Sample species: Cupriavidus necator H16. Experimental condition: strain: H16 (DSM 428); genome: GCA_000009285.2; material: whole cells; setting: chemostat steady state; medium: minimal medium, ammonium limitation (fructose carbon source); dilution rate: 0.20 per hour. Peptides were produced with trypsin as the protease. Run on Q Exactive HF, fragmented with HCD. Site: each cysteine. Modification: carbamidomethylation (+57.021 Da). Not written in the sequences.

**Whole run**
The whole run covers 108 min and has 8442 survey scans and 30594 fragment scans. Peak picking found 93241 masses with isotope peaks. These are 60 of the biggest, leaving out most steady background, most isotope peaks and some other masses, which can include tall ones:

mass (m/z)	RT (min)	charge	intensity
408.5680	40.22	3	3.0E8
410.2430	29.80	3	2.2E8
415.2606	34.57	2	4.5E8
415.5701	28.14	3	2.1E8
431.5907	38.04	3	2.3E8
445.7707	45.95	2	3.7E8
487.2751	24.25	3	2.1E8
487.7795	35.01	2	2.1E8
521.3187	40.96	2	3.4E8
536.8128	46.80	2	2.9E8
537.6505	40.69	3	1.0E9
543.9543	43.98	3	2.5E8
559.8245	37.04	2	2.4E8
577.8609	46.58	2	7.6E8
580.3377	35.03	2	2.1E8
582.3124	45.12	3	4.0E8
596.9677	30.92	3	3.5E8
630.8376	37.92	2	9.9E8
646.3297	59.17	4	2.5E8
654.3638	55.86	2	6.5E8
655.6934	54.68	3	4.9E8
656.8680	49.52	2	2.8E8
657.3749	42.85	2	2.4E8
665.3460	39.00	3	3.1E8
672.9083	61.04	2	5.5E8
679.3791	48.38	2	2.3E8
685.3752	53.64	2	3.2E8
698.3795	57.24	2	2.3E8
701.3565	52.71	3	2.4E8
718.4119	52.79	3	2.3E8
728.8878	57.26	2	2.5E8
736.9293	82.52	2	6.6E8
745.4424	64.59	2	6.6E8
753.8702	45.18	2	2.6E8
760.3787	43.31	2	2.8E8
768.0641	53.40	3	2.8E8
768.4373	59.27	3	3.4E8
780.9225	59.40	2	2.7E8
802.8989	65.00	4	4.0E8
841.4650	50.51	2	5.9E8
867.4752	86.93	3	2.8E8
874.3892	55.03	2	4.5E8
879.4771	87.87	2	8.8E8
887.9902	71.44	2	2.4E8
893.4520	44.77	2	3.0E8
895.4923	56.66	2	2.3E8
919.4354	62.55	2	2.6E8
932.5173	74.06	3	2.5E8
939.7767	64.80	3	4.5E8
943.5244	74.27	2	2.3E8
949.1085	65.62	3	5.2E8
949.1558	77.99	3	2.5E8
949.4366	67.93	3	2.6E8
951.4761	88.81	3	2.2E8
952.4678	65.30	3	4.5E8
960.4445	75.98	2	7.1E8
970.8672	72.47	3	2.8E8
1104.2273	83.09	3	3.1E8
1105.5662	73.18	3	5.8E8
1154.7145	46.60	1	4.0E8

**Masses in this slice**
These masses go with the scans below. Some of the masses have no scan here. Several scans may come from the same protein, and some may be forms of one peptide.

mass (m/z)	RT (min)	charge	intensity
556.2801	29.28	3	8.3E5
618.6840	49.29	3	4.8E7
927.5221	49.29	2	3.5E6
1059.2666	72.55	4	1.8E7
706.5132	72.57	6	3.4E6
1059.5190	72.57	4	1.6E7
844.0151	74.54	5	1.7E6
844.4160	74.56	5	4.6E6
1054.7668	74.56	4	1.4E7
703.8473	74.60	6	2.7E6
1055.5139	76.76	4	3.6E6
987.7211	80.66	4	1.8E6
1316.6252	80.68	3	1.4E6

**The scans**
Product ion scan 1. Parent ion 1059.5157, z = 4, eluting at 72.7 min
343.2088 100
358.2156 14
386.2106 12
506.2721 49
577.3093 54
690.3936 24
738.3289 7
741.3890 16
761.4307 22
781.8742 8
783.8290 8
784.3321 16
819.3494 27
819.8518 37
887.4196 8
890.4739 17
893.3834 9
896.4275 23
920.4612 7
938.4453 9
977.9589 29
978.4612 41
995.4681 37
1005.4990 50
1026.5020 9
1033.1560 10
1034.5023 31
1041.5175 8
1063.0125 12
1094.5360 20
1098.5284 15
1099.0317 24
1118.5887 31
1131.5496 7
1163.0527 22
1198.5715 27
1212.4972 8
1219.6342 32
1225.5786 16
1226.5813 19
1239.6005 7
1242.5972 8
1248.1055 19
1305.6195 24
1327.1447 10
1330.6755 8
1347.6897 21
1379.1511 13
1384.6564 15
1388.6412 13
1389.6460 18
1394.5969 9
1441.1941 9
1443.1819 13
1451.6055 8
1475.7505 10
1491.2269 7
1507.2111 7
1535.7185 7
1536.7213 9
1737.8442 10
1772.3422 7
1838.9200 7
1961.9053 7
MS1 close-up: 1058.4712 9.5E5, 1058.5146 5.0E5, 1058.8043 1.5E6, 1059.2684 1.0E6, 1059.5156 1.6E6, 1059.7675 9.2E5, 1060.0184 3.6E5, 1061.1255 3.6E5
Best candidate: LRENLDYHNFM[Oxidation]LTQYLGAEAVDFQQTLDEALAYAPR via the M+3 peak (very high, 99%)
Matched peaks: 343.2088 y3, 506.2721 y4, 577.3093 y5, 690.3936 y6, 741.3890 b6, 761.4307 y7, 781.8742 b12++, 887.4196 b7-NH3, 890.4739 y8, 896.4275 b14++, 977.9589 b15++, 978.4612 b15++ 13C, 1005.4990 y9, 1034.5023 b16++, 1041.5175 b8, 1063.0125 b17++, 1098.5284 b18++, 1099.0317 b18++ 13C, 1118.5887 y10, 1163.0527 b19++, 1198.5715 b20++, 1219.6342 y11, 1239.6005 b21-NH3++, 1248.1055 b21++, 1305.6195 b22++, 1327.1447 y24-NH3++, 1330.6755 y12-NH3, 1347.6897 y12, 1379.1511 b23++, 1443.1819 b24++, 1475.7505 y13, 1507.2111 b25++, 1737.8442 y15

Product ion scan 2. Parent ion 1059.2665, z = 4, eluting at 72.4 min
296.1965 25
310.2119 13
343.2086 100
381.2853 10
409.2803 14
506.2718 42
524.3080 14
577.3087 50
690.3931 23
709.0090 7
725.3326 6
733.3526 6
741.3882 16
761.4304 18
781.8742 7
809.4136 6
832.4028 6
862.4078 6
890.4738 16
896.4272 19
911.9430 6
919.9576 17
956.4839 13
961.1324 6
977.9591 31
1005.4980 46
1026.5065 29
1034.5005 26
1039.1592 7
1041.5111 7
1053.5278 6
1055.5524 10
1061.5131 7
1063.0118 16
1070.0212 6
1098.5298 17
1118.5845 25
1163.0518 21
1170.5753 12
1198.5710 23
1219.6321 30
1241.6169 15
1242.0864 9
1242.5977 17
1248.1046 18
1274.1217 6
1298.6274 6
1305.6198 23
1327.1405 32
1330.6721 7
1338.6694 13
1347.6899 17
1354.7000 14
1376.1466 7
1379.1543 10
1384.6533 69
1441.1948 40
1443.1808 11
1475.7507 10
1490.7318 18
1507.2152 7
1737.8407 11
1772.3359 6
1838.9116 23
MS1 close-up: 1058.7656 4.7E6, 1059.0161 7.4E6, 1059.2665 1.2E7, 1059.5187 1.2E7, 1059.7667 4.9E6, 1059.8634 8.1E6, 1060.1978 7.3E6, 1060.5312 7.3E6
Best candidate: LRENLDYHNFM[Oxidation]LTQYLGAEAVDFQQTLDEALAYAPR via the M+2 peak (very high, 99%)
Matched peaks: 343.2086 y3, 506.2718 y4, 577.3087 y5, 690.3931 y6, 709.0090 b17+++, 725.3326 b11++, 741.3882 b6, 761.4304 y7, 781.8742 b12++, 832.4028 b13++, 890.4738 y8, 896.4272 b14++, 977.9591 b15++, 1005.4980 y9, 1034.5005 b16++, 1041.5111 b8, 1063.0118 b17++, 1098.5298 b18++, 1118.5845 y10, 1163.0518 b19++, 1198.5710 b20++, 1219.6321 y11, 1248.1046 b21++, 1305.6198 b22++, 1327.1405 y24-NH3++, 1330.6721 y12-NH3, 1347.6899 y12, 1379.1543 b23++, 1443.1808 b24++, 1475.7507 y13, 1507.2152 b25++, 1737.8407 y15

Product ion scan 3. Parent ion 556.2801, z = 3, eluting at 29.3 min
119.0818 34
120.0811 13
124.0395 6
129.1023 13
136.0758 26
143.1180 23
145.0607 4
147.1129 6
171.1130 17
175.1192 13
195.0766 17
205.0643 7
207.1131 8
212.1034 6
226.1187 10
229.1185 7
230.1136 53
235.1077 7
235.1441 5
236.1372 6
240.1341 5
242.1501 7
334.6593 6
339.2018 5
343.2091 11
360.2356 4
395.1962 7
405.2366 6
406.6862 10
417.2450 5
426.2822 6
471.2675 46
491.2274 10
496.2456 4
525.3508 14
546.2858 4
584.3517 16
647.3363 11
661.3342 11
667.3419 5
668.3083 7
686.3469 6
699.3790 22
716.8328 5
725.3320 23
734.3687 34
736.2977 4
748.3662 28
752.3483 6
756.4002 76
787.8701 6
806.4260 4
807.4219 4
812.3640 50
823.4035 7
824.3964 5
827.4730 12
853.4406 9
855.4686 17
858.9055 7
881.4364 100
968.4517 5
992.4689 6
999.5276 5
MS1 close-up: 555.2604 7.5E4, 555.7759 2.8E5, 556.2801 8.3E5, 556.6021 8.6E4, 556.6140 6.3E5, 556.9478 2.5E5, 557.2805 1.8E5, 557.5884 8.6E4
Best candidate: RSVQIN[Deamidated]GVSGLCM[Oxidation]TK (very high, 99%)
Matched peaks: 129.1023 y1-H2O, 147.1129 y1, 236.1372 b4++, 334.6593 y5++, 343.2091 b3, 395.1962 y3, 406.6862 y7++, 471.2675 b4, 491.2274 y4-CH4SO, 584.3517 b5, 661.3342 y6-CH4SO, 668.3083 y5, 699.3790 b6, 725.3320 y6, 748.3662 y7-CH4SO, 752.3483 b14-NH3++, 756.4002 b7, 812.3640 y7, 827.4730 a8, 855.4686 b8, 968.4517 y9, 999.5276 b10

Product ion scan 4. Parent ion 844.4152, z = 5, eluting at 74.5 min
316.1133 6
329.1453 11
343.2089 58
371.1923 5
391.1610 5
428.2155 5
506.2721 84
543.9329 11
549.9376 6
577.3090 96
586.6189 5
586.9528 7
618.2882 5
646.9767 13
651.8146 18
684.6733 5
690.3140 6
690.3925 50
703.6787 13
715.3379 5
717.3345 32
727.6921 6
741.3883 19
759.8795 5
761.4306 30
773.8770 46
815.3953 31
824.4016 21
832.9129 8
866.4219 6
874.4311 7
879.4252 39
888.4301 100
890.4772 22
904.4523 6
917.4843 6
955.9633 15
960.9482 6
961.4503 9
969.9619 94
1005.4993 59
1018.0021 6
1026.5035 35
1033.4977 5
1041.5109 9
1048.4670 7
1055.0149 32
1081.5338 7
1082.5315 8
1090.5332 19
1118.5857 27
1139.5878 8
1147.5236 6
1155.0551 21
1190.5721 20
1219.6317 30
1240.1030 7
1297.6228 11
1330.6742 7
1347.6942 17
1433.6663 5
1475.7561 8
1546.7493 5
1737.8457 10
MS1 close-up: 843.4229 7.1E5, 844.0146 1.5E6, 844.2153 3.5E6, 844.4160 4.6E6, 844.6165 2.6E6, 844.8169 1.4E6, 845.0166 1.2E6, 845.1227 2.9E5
Best candidate: LRENLDYHNFMLTQYLGAEAVDFQQTLDEALAYAPR via the M+2 peak (very high, 99%)
Matched peaks: 316.1133 int DEA, 329.1453 int GAEA, 343.2089 y3, 371.1923 int LGAE, 391.1610 int DFQ, 506.2721 y4, 549.9376 b13+++, 577.3090 y5, 646.9767 b15+++, 651.8146 b10++, 684.6733 b16+++, 690.3925 y6, 703.6787 b17+++, 717.3345 b11++, 741.3883 b6, 761.4306 y7, 773.8770 b12++, 815.3953 b13-H2O++, 824.4016 b13++, 879.4252 b14-H2O++, 888.4301 b14++, 890.4772 y8, 904.4523 b7, 960.9482 b15-H2O++, 961.4503 b15-NH3++, 969.9619 b15++, 1005.4993 y9, 1026.5035 b16++, 1033.4977 b26+++, 1041.5109 b8, 1055.0149 b17++, 1081.5338 b18-H2O++, 1090.5332 b18++, 1118.5857 y10, 1155.0551 b19++, 1190.5721 b20++, 1219.6317 y11, 1240.1030 b21++, 1297.6228 b22++, 1330.6742 y12-NH3, 1347.6942 y12, 1433.6663 b11, 1475.7561 y13, 1546.7493 b12, 1737.8457 y15

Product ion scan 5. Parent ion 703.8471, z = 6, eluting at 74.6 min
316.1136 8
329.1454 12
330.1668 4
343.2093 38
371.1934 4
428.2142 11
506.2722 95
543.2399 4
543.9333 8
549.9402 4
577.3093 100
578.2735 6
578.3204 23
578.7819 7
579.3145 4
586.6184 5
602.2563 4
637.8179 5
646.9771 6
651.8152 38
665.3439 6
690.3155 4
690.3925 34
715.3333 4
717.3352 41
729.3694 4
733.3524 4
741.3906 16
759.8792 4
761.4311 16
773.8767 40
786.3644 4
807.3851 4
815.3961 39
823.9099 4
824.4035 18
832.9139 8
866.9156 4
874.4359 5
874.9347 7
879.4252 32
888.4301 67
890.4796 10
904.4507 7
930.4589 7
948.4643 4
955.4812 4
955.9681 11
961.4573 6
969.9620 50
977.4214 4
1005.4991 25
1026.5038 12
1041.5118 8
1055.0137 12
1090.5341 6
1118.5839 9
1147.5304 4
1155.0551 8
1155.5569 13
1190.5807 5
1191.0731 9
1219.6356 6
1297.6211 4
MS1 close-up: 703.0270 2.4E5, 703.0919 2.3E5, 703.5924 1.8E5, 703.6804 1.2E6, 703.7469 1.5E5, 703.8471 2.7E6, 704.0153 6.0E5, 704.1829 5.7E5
Best candidate: LRENLDYHNFMLTQYLGAEAVDFQQTLDEALAYAPR via the M+2 peak (very high, 98%)
Matched peaks: 316.1136 int DEA, 329.1454 int GAEA, 330.1668 int TLD, 343.2093 y3, 371.1934 int LGAE, 506.2722 y4, 549.9402 b13+++, 577.3093 y5, 646.9771 b15+++, 651.8152 b10++, 665.3439 y12-H2O++, 690.3925 y6, 717.3352 b11++, 729.3694 y13-H2O++, 741.3906 b6, 761.4311 y7, 773.8767 b12++, 815.3961 b13-H2O++, 824.4035 b13++, 879.4252 b14-H2O++, 888.4301 b14++, 890.4796 y8, 904.4507 b7, 961.4573 b15-NH3++, 969.9620 b15++, 1005.4991 y9, 1026.5038 b16++, 1041.5118 b8, 1055.0137 b17++, 1090.5341 b18++, 1118.5839 y10, 1155.0551 b19++, 1155.5569 b9, 1190.5807 b20++, 1191.0731 b20++ 13C, 1219.6356 y11, 1297.6211 b22++

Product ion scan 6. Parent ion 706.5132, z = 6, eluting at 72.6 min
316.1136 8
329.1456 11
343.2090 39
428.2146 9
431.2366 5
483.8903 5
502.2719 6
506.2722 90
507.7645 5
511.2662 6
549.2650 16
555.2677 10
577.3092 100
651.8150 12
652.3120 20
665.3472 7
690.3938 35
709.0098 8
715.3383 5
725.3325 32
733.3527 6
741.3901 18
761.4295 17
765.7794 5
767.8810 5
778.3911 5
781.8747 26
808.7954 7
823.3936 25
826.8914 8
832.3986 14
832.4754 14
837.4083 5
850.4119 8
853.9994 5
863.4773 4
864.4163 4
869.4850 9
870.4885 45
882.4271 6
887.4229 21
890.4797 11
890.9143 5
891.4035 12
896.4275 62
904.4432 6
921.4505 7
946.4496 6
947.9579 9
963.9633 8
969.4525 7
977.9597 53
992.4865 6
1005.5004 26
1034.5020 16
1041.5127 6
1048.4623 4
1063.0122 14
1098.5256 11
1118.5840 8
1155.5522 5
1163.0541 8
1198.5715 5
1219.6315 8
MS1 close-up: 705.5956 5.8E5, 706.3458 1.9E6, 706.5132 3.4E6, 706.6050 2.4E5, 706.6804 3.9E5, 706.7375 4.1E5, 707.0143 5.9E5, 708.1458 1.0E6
Best candidate: LRENLDYHNFM[Oxidation]LTQYLGAEAVDFQQTLDEALAYAPR via the M+2 peak (very high, 98%)
Matched peaks: 316.1136 int DEA, 329.1456 int GAEA, 343.2090 y3, 483.8903 b11+++, 506.2722 y4, 555.2677 b13+++, 577.3092 y5, 651.8150 b10++, 652.3120 b15+++, 665.3472 y12-H2O++, 690.3938 y6, 709.0098 b17+++, 725.3325 b11++, 741.3901 b6, 761.4295 y7, 781.8747 b12++, 823.3936 b13-H2O++, 832.3986 b13++, 887.4229 b7-NH3, 890.4797 y8, 896.4275 b14++, 969.4525 b15-NH3++, 977.9597 b15++, 1005.5004 y9, 1034.5020 b16++, 1041.5127 b8, 1063.0122 b17++, 1098.5256 b18++, 1118.5840 y10, 1155.5522 b9, 1163.0541 b19++, 1198.5715 b20++, 1219.6315 y11

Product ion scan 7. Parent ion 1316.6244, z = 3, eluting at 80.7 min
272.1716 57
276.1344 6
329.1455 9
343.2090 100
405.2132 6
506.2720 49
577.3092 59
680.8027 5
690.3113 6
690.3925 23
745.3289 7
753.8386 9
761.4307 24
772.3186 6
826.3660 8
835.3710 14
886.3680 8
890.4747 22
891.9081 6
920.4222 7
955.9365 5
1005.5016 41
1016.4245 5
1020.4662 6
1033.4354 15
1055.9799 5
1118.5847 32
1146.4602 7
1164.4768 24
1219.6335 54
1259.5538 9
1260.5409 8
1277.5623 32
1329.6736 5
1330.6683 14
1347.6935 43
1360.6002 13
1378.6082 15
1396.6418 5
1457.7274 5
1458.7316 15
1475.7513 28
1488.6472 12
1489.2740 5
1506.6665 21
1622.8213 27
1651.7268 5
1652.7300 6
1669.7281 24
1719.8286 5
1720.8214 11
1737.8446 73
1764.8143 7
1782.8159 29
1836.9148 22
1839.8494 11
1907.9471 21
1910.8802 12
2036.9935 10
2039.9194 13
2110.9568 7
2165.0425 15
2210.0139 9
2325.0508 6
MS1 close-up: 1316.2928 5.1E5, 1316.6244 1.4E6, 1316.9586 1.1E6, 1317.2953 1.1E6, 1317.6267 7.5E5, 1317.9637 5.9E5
Best candidate: ENLDYHNFMLTQYLGAEAVDFQQTLDEALAYAPR via the M+1 peak (very high, 99%)
Matched peaks: 272.1716 y2, 276.1344 int FQ, 329.1455 int GAEA, 343.2090 y3, 405.2132 int QYL, 506.2720 y4, 577.3092 y5, 680.8027 b11-H2O++, 690.3925 y6, 745.3289 b12-NH3++, 753.8386 b12++, 761.4307 y7, 772.3186 b6, 826.3660 b13-H2O++, 835.3710 b13++, 886.3680 b7, 890.4747 y8, 891.9081 b14++, 920.4222 b15++, 955.9365 b16++, 1005.5016 y9, 1020.4662 b17++, 1033.4354 b8, 1055.9799 b18++, 1118.5847 y10, 1146.4602 b9-H2O, 1164.4768 b9, 1219.6335 y11, 1259.5538 b10-H2O, 1260.5409 b10-NH3, 1277.5623 b10, 1329.6736 y12-H2O, 1330.6683 y12-NH3, 1347.6935 y12, 1360.6002 b11-H2O, 1378.6082 b11, 1457.7274 y26++, 1458.7316 y13-NH3, 1475.7513 y13, 1488.6472 b12-H2O, 1506.6665 b12, 1622.8213 y14, 1651.7268 b13-H2O, 1652.7300 b13-H2O 13C, 1669.7281 b13, 1719.8286 y15-H2O, 1720.8214 y15-NH3, 1737.8446 y15, 1764.8143 b14-H2O, 1782.8159 b14, 1836.9148 y16, 1839.8494 b15, 1907.9471 y17, 1910.8802 b16, 2036.9935 y18, 2039.9194 b17, 2110.9568 b18, 2165.0425 y20, 2210.0139 b19, 2325.0508 b20

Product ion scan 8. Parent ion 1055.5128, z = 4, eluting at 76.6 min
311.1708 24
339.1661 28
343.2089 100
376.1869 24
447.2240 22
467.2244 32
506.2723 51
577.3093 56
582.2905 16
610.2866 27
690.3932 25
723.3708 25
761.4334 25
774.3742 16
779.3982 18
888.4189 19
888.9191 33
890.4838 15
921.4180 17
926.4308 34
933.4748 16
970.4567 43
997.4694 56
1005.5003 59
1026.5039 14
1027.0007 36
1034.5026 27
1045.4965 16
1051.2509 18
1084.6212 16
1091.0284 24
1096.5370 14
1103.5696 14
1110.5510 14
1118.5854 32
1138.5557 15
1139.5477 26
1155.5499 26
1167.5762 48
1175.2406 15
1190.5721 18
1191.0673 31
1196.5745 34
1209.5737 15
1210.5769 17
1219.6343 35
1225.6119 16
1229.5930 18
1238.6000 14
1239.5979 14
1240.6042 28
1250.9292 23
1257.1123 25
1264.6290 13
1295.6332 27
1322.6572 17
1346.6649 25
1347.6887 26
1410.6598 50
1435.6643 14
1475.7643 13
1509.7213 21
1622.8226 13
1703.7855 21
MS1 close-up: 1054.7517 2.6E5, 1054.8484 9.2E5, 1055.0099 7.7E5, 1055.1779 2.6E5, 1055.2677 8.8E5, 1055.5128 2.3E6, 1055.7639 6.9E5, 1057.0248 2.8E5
Best candidate: LRENLDYHN[Deamidated]FMLTQYLGAEAVDFQQTLDEALAYAPR via the M+2 peak (low, 45%); else LREN[Deamidated]LDYHNFMLTQYLGAEAVDFQQTLDEALAYAPR via the M+2 peak (low, 45%)
Matched peaks (first sequence): 343.2089 y3, 506.2723 y4, 577.3093 y5, 690.3932 y6, 723.3708 b6-H2O, 761.4334 y7, 774.3742 b12++, 888.9191 b14++, 890.4838 y8, 970.4567 b15++, 1005.5003 y9, 1027.0007 b16++, 1091.0284 b18++, 1118.5854 y10, 1155.5499 b19++, 1191.0673 b20++, 1219.6343 y11, 1240.6042 b21++, 1347.6887 y12, 1435.6643 b24++, 1475.7643 y13, 1622.8226 y14

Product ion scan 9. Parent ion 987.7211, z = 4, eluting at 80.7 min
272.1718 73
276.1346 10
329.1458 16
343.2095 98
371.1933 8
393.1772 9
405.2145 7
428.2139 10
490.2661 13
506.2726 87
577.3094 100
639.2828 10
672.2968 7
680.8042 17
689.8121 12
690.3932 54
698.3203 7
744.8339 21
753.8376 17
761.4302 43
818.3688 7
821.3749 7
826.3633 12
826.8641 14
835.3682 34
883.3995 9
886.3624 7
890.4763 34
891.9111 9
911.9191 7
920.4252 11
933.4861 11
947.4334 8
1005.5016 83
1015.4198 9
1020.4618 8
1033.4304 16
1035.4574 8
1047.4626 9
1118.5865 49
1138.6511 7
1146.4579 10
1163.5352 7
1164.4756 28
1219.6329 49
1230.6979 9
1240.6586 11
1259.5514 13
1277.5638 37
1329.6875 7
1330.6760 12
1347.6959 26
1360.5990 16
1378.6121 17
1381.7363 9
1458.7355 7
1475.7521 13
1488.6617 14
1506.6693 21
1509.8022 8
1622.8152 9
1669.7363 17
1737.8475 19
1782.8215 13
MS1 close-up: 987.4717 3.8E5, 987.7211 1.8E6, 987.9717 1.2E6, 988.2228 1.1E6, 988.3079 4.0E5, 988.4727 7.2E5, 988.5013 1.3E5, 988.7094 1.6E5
Best candidate: ENLDYHNFMLTQYLGAEAVDFQQTLDEALAYAPR via the M+1 peak (very high, 99%)
Matched peaks: 272.1718 y2, 276.1346 int FQ, 329.1458 int GAEA, 343.2095 y3, 371.1933 int LGAE, 393.1772 int TQY, 405.2145 int QYL, 506.2726 y4, 577.3094 y5, 639.2828 b10++, 680.8042 b11-H2O++, 689.8121 b11++, 690.3932 y6, 744.8339 b12-H2O++, 753.8376 b12++, 761.4302 y7, 826.3633 b13-H2O++, 826.8641 b13-NH3++, 835.3682 b13++, 883.3995 b14-NH3++, 886.3624 b7, 890.4763 y8, 891.9111 b14++, 920.4252 b15++, 947.4334 b16-NH3++, 1005.5016 y9, 1015.4198 b8-H2O, 1020.4618 b17++, 1033.4304 b8, 1047.4626 b18-NH3++, 1118.5865 y10, 1146.4579 b9-H2O, 1164.4756 b9, 1219.6329 y11, 1259.5514 b10-H2O, 1277.5638 b10, 1329.6875 y12-H2O, 1330.6760 y12-NH3, 1347.6959 y12, 1360.5990 b11-H2O, 1378.6121 b11, 1458.7355 y13-NH3, 1475.7521 y13, 1488.6617 b12-H2O, 1506.6693 b12, 1622.8152 y14, 1669.7363 b13, 1737.8475 y15, 1782.8215 b14

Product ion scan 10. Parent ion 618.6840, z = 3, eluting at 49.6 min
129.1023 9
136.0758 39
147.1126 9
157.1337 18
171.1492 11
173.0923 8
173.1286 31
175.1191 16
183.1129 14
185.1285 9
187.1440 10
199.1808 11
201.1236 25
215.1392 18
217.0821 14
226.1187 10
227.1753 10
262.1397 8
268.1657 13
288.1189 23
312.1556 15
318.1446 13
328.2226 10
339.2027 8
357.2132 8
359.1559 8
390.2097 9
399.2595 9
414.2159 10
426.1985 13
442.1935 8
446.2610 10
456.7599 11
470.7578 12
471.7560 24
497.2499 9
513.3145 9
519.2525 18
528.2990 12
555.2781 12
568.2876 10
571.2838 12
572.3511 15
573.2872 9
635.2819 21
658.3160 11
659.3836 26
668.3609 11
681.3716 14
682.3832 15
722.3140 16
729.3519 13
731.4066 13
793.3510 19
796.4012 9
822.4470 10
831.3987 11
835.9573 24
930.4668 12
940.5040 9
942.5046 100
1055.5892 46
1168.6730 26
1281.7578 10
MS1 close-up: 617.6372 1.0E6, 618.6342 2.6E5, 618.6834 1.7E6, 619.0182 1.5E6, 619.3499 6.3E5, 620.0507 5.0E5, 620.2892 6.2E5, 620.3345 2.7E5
Best candidate: ISEAATLILPYHVAIDK (very high, 99%)
Matched peaks: 129.1023 y1-H2O, 136.0758 imm. Y, 147.1126 y1, 157.1337 int AI-CO, 173.0923 int AT, 173.1286 a2, 183.1129 b2-H2O, 185.1285 int AI, 187.1440 int TL-CO, 199.1808 int LI-CO, 201.1236 b2, 215.1392 int TL, 217.0821 int SE, 227.1753 int LI, 262.1397 y2, 288.1189 int SEA, 312.1556 b3-H2O, 328.2226 int TLI, 357.2132 y3-H2O, 359.1559 int SEAA, 399.2595 int ATLI, 446.2610 y4, 471.7560 y8++, 497.2499 int PYHV, 528.2990 y9++, 555.2781 b6-H2O, 568.2876 int PYHVA, 573.2872 b6, 668.3609 b7-H2O, 681.3716 int PYHVAI, 682.3832 y6, 731.4066 b14-H2O++, 942.5046 y8, 1055.5892 y9, 1168.6730 y10, 1281.7578 y11

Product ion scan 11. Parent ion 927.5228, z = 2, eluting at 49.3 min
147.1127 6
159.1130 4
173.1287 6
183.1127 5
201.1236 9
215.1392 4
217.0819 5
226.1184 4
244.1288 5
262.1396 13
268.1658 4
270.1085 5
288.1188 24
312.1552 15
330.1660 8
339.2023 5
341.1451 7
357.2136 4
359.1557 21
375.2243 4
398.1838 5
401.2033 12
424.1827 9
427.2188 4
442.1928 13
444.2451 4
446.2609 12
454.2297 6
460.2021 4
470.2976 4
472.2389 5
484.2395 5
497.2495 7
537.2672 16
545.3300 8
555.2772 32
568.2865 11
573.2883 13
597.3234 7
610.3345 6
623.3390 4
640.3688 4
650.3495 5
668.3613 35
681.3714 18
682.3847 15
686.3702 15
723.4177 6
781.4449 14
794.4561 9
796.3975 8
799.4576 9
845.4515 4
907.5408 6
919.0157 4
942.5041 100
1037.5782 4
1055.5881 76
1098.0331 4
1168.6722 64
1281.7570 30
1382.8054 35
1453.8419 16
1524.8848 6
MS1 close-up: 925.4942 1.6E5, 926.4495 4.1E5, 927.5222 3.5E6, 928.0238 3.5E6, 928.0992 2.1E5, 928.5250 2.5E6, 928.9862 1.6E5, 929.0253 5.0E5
The same neutral mass as scan 10, in a different charge state and at about the same time. Recurring here: scan 10's y1, y2, y4, y6, y8, y9, y10 and y11.
Best candidate: ISEAATLILPYHVAIDK (very high, 99%)
Matched peaks: 147.1127 y1, 173.1287 a2, 183.1127 b2-H2O, 201.1236 b2, 215.1392 int TL, 217.0819 int SE, 244.1288 y2-H2O, 262.1396 y2, 270.1085 int SEA-H2O, 288.1188 int SEA, 312.1552 b3-H2O, 330.1660 b3, 357.2136 y3-H2O, 359.1557 int SEAA, 375.2243 y3, 398.1838 int PYH, 401.2033 b4, 444.2451 a5, 446.2609 y4, 454.2297 b5-H2O, 472.2389 b5, 497.2495 int PYHV, 545.3300 y5, 555.2772 b6-H2O, 568.2865 int PYHVA, 573.2883 b6, 668.3613 b7-H2O, 681.3714 int PYHVAI, 682.3847 y6, 686.3702 b7, 781.4449 b8-H2O, 799.4576 b8, 845.4515 y7, 919.0157 precursor-NH3++, 942.5041 y8, 1037.5782 y9-H2O, 1055.5881 y9, 1168.6722 y10, 1281.7570 y11, 1382.8054 y12, 1453.8419 y13, 1524.8848 y14

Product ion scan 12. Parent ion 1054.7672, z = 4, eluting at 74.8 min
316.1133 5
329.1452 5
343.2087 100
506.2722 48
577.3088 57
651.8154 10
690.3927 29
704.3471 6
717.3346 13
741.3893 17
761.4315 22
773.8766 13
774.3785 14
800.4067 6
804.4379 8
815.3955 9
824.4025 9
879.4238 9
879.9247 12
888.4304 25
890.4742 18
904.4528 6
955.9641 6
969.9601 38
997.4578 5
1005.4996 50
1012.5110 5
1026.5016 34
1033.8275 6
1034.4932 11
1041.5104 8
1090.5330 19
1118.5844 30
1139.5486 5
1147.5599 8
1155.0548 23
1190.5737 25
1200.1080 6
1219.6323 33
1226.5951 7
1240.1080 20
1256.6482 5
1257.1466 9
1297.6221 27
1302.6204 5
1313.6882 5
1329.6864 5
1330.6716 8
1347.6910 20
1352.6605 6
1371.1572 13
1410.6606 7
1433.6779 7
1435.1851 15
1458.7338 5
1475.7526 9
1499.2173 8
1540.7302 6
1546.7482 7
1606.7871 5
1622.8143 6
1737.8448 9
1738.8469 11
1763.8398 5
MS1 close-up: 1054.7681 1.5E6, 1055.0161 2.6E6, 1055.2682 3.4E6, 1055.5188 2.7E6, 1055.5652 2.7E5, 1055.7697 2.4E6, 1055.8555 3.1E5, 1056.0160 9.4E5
Best candidate: LRENLDYHNFMLTQYLGAEAVDFQQTLDEALAYAPR (very high, 99%)
Matched peaks: 316.1133 int DEA, 329.1452 int GAEA, 343.2087 y3, 506.2722 y4, 577.3088 y5, 651.8154 b10++, 690.3927 y6, 717.3346 b11++, 741.3893 b6, 761.4315 y7, 773.8766 b12++, 774.3785 b12++ 13C, 815.3955 b13-H2O++, 824.4025 b13++, 879.4238 b14-H2O++, 879.9247 b14-NH3++, 888.4304 b14++, 890.4742 y8, 904.4528 b7, 969.9601 b15++, 1005.4996 y9, 1026.5016 b16++, 1041.5104 b8, 1090.5330 b18++, 1118.5844 y10, 1155.0548 b19++, 1190.5737 b20++, 1219.6323 y11, 1240.1080 b21++, 1297.6221 b22++, 1302.6204 b10, 1329.6864 y12-H2O, 1330.6716 y12-NH3, 1347.6910 y12, 1371.1572 b23++, 1435.1851 b24++, 1458.7338 y13-NH3, 1475.7526 y13, 1499.2173 b25++, 1540.7302 b26-H2O++, 1546.7482 b12, 1622.8143 y14, 1737.8448 y15, 1738.8469 y15 13C, 1763.8398 b30++

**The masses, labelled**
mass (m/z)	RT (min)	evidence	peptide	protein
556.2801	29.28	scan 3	RSVQIN[Deamidated]GVSGLCM[Oxidation]TK	purA
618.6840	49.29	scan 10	ISEAATLILPYHVAIDK	purA
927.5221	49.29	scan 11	ISEAATLILPYHVAIDK	purA
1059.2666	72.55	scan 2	LRENLDYHNFM[Oxidation]LTQYLGAEAVDFQQTLDEALAYAPR via the M+2 peak	purA
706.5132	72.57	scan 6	LRENLDYHNFM[Oxidation]LTQYLGAEAVDFQQTLDEALAYAPR via the M+2 peak	purA
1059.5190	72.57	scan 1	LRENLDYHNFM[Oxidation]LTQYLGAEAVDFQQTLDEALAYAPR via the M+3 peak	purA
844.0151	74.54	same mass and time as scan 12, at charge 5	LRENLDYHNFMLTQYLGAEAVDFQQTLDEALAYAPR	purA
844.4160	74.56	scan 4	LRENLDYHNFMLTQYLGAEAVDFQQTLDEALAYAPR via the M+2 peak	purA
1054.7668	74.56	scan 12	LRENLDYHNFMLTQYLGAEAVDFQQTLDEALAYAPR	purA
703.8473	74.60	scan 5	LRENLDYHNFMLTQYLGAEAVDFQQTLDEALAYAPR via the M+2 peak	purA
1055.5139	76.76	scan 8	LRENLDYHN[Deamidated]FMLTQYLGAEAVDFQQTLDEALAYAPR via the M+2 peak (uncertain)	purA
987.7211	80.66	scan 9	ENLDYHNFMLTQYLGAEAVDFQQTLDEALAYAPR via the M+1 peak	purA
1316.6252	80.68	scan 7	ENLDYHNFMLTQYLGAEAVDFQQTLDEALAYAPR via the M+1 peak	purA

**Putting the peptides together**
- Scans 1, 2, 3, 4, 5, 6, 7, 8, 9, 10, 11 and 12: 4 peptides of Adenylosuccinate synthetase (purA, A0AAE5ZFE8). These scans cover residues 107-123, 169-204 and 333-347 of its 446 residues.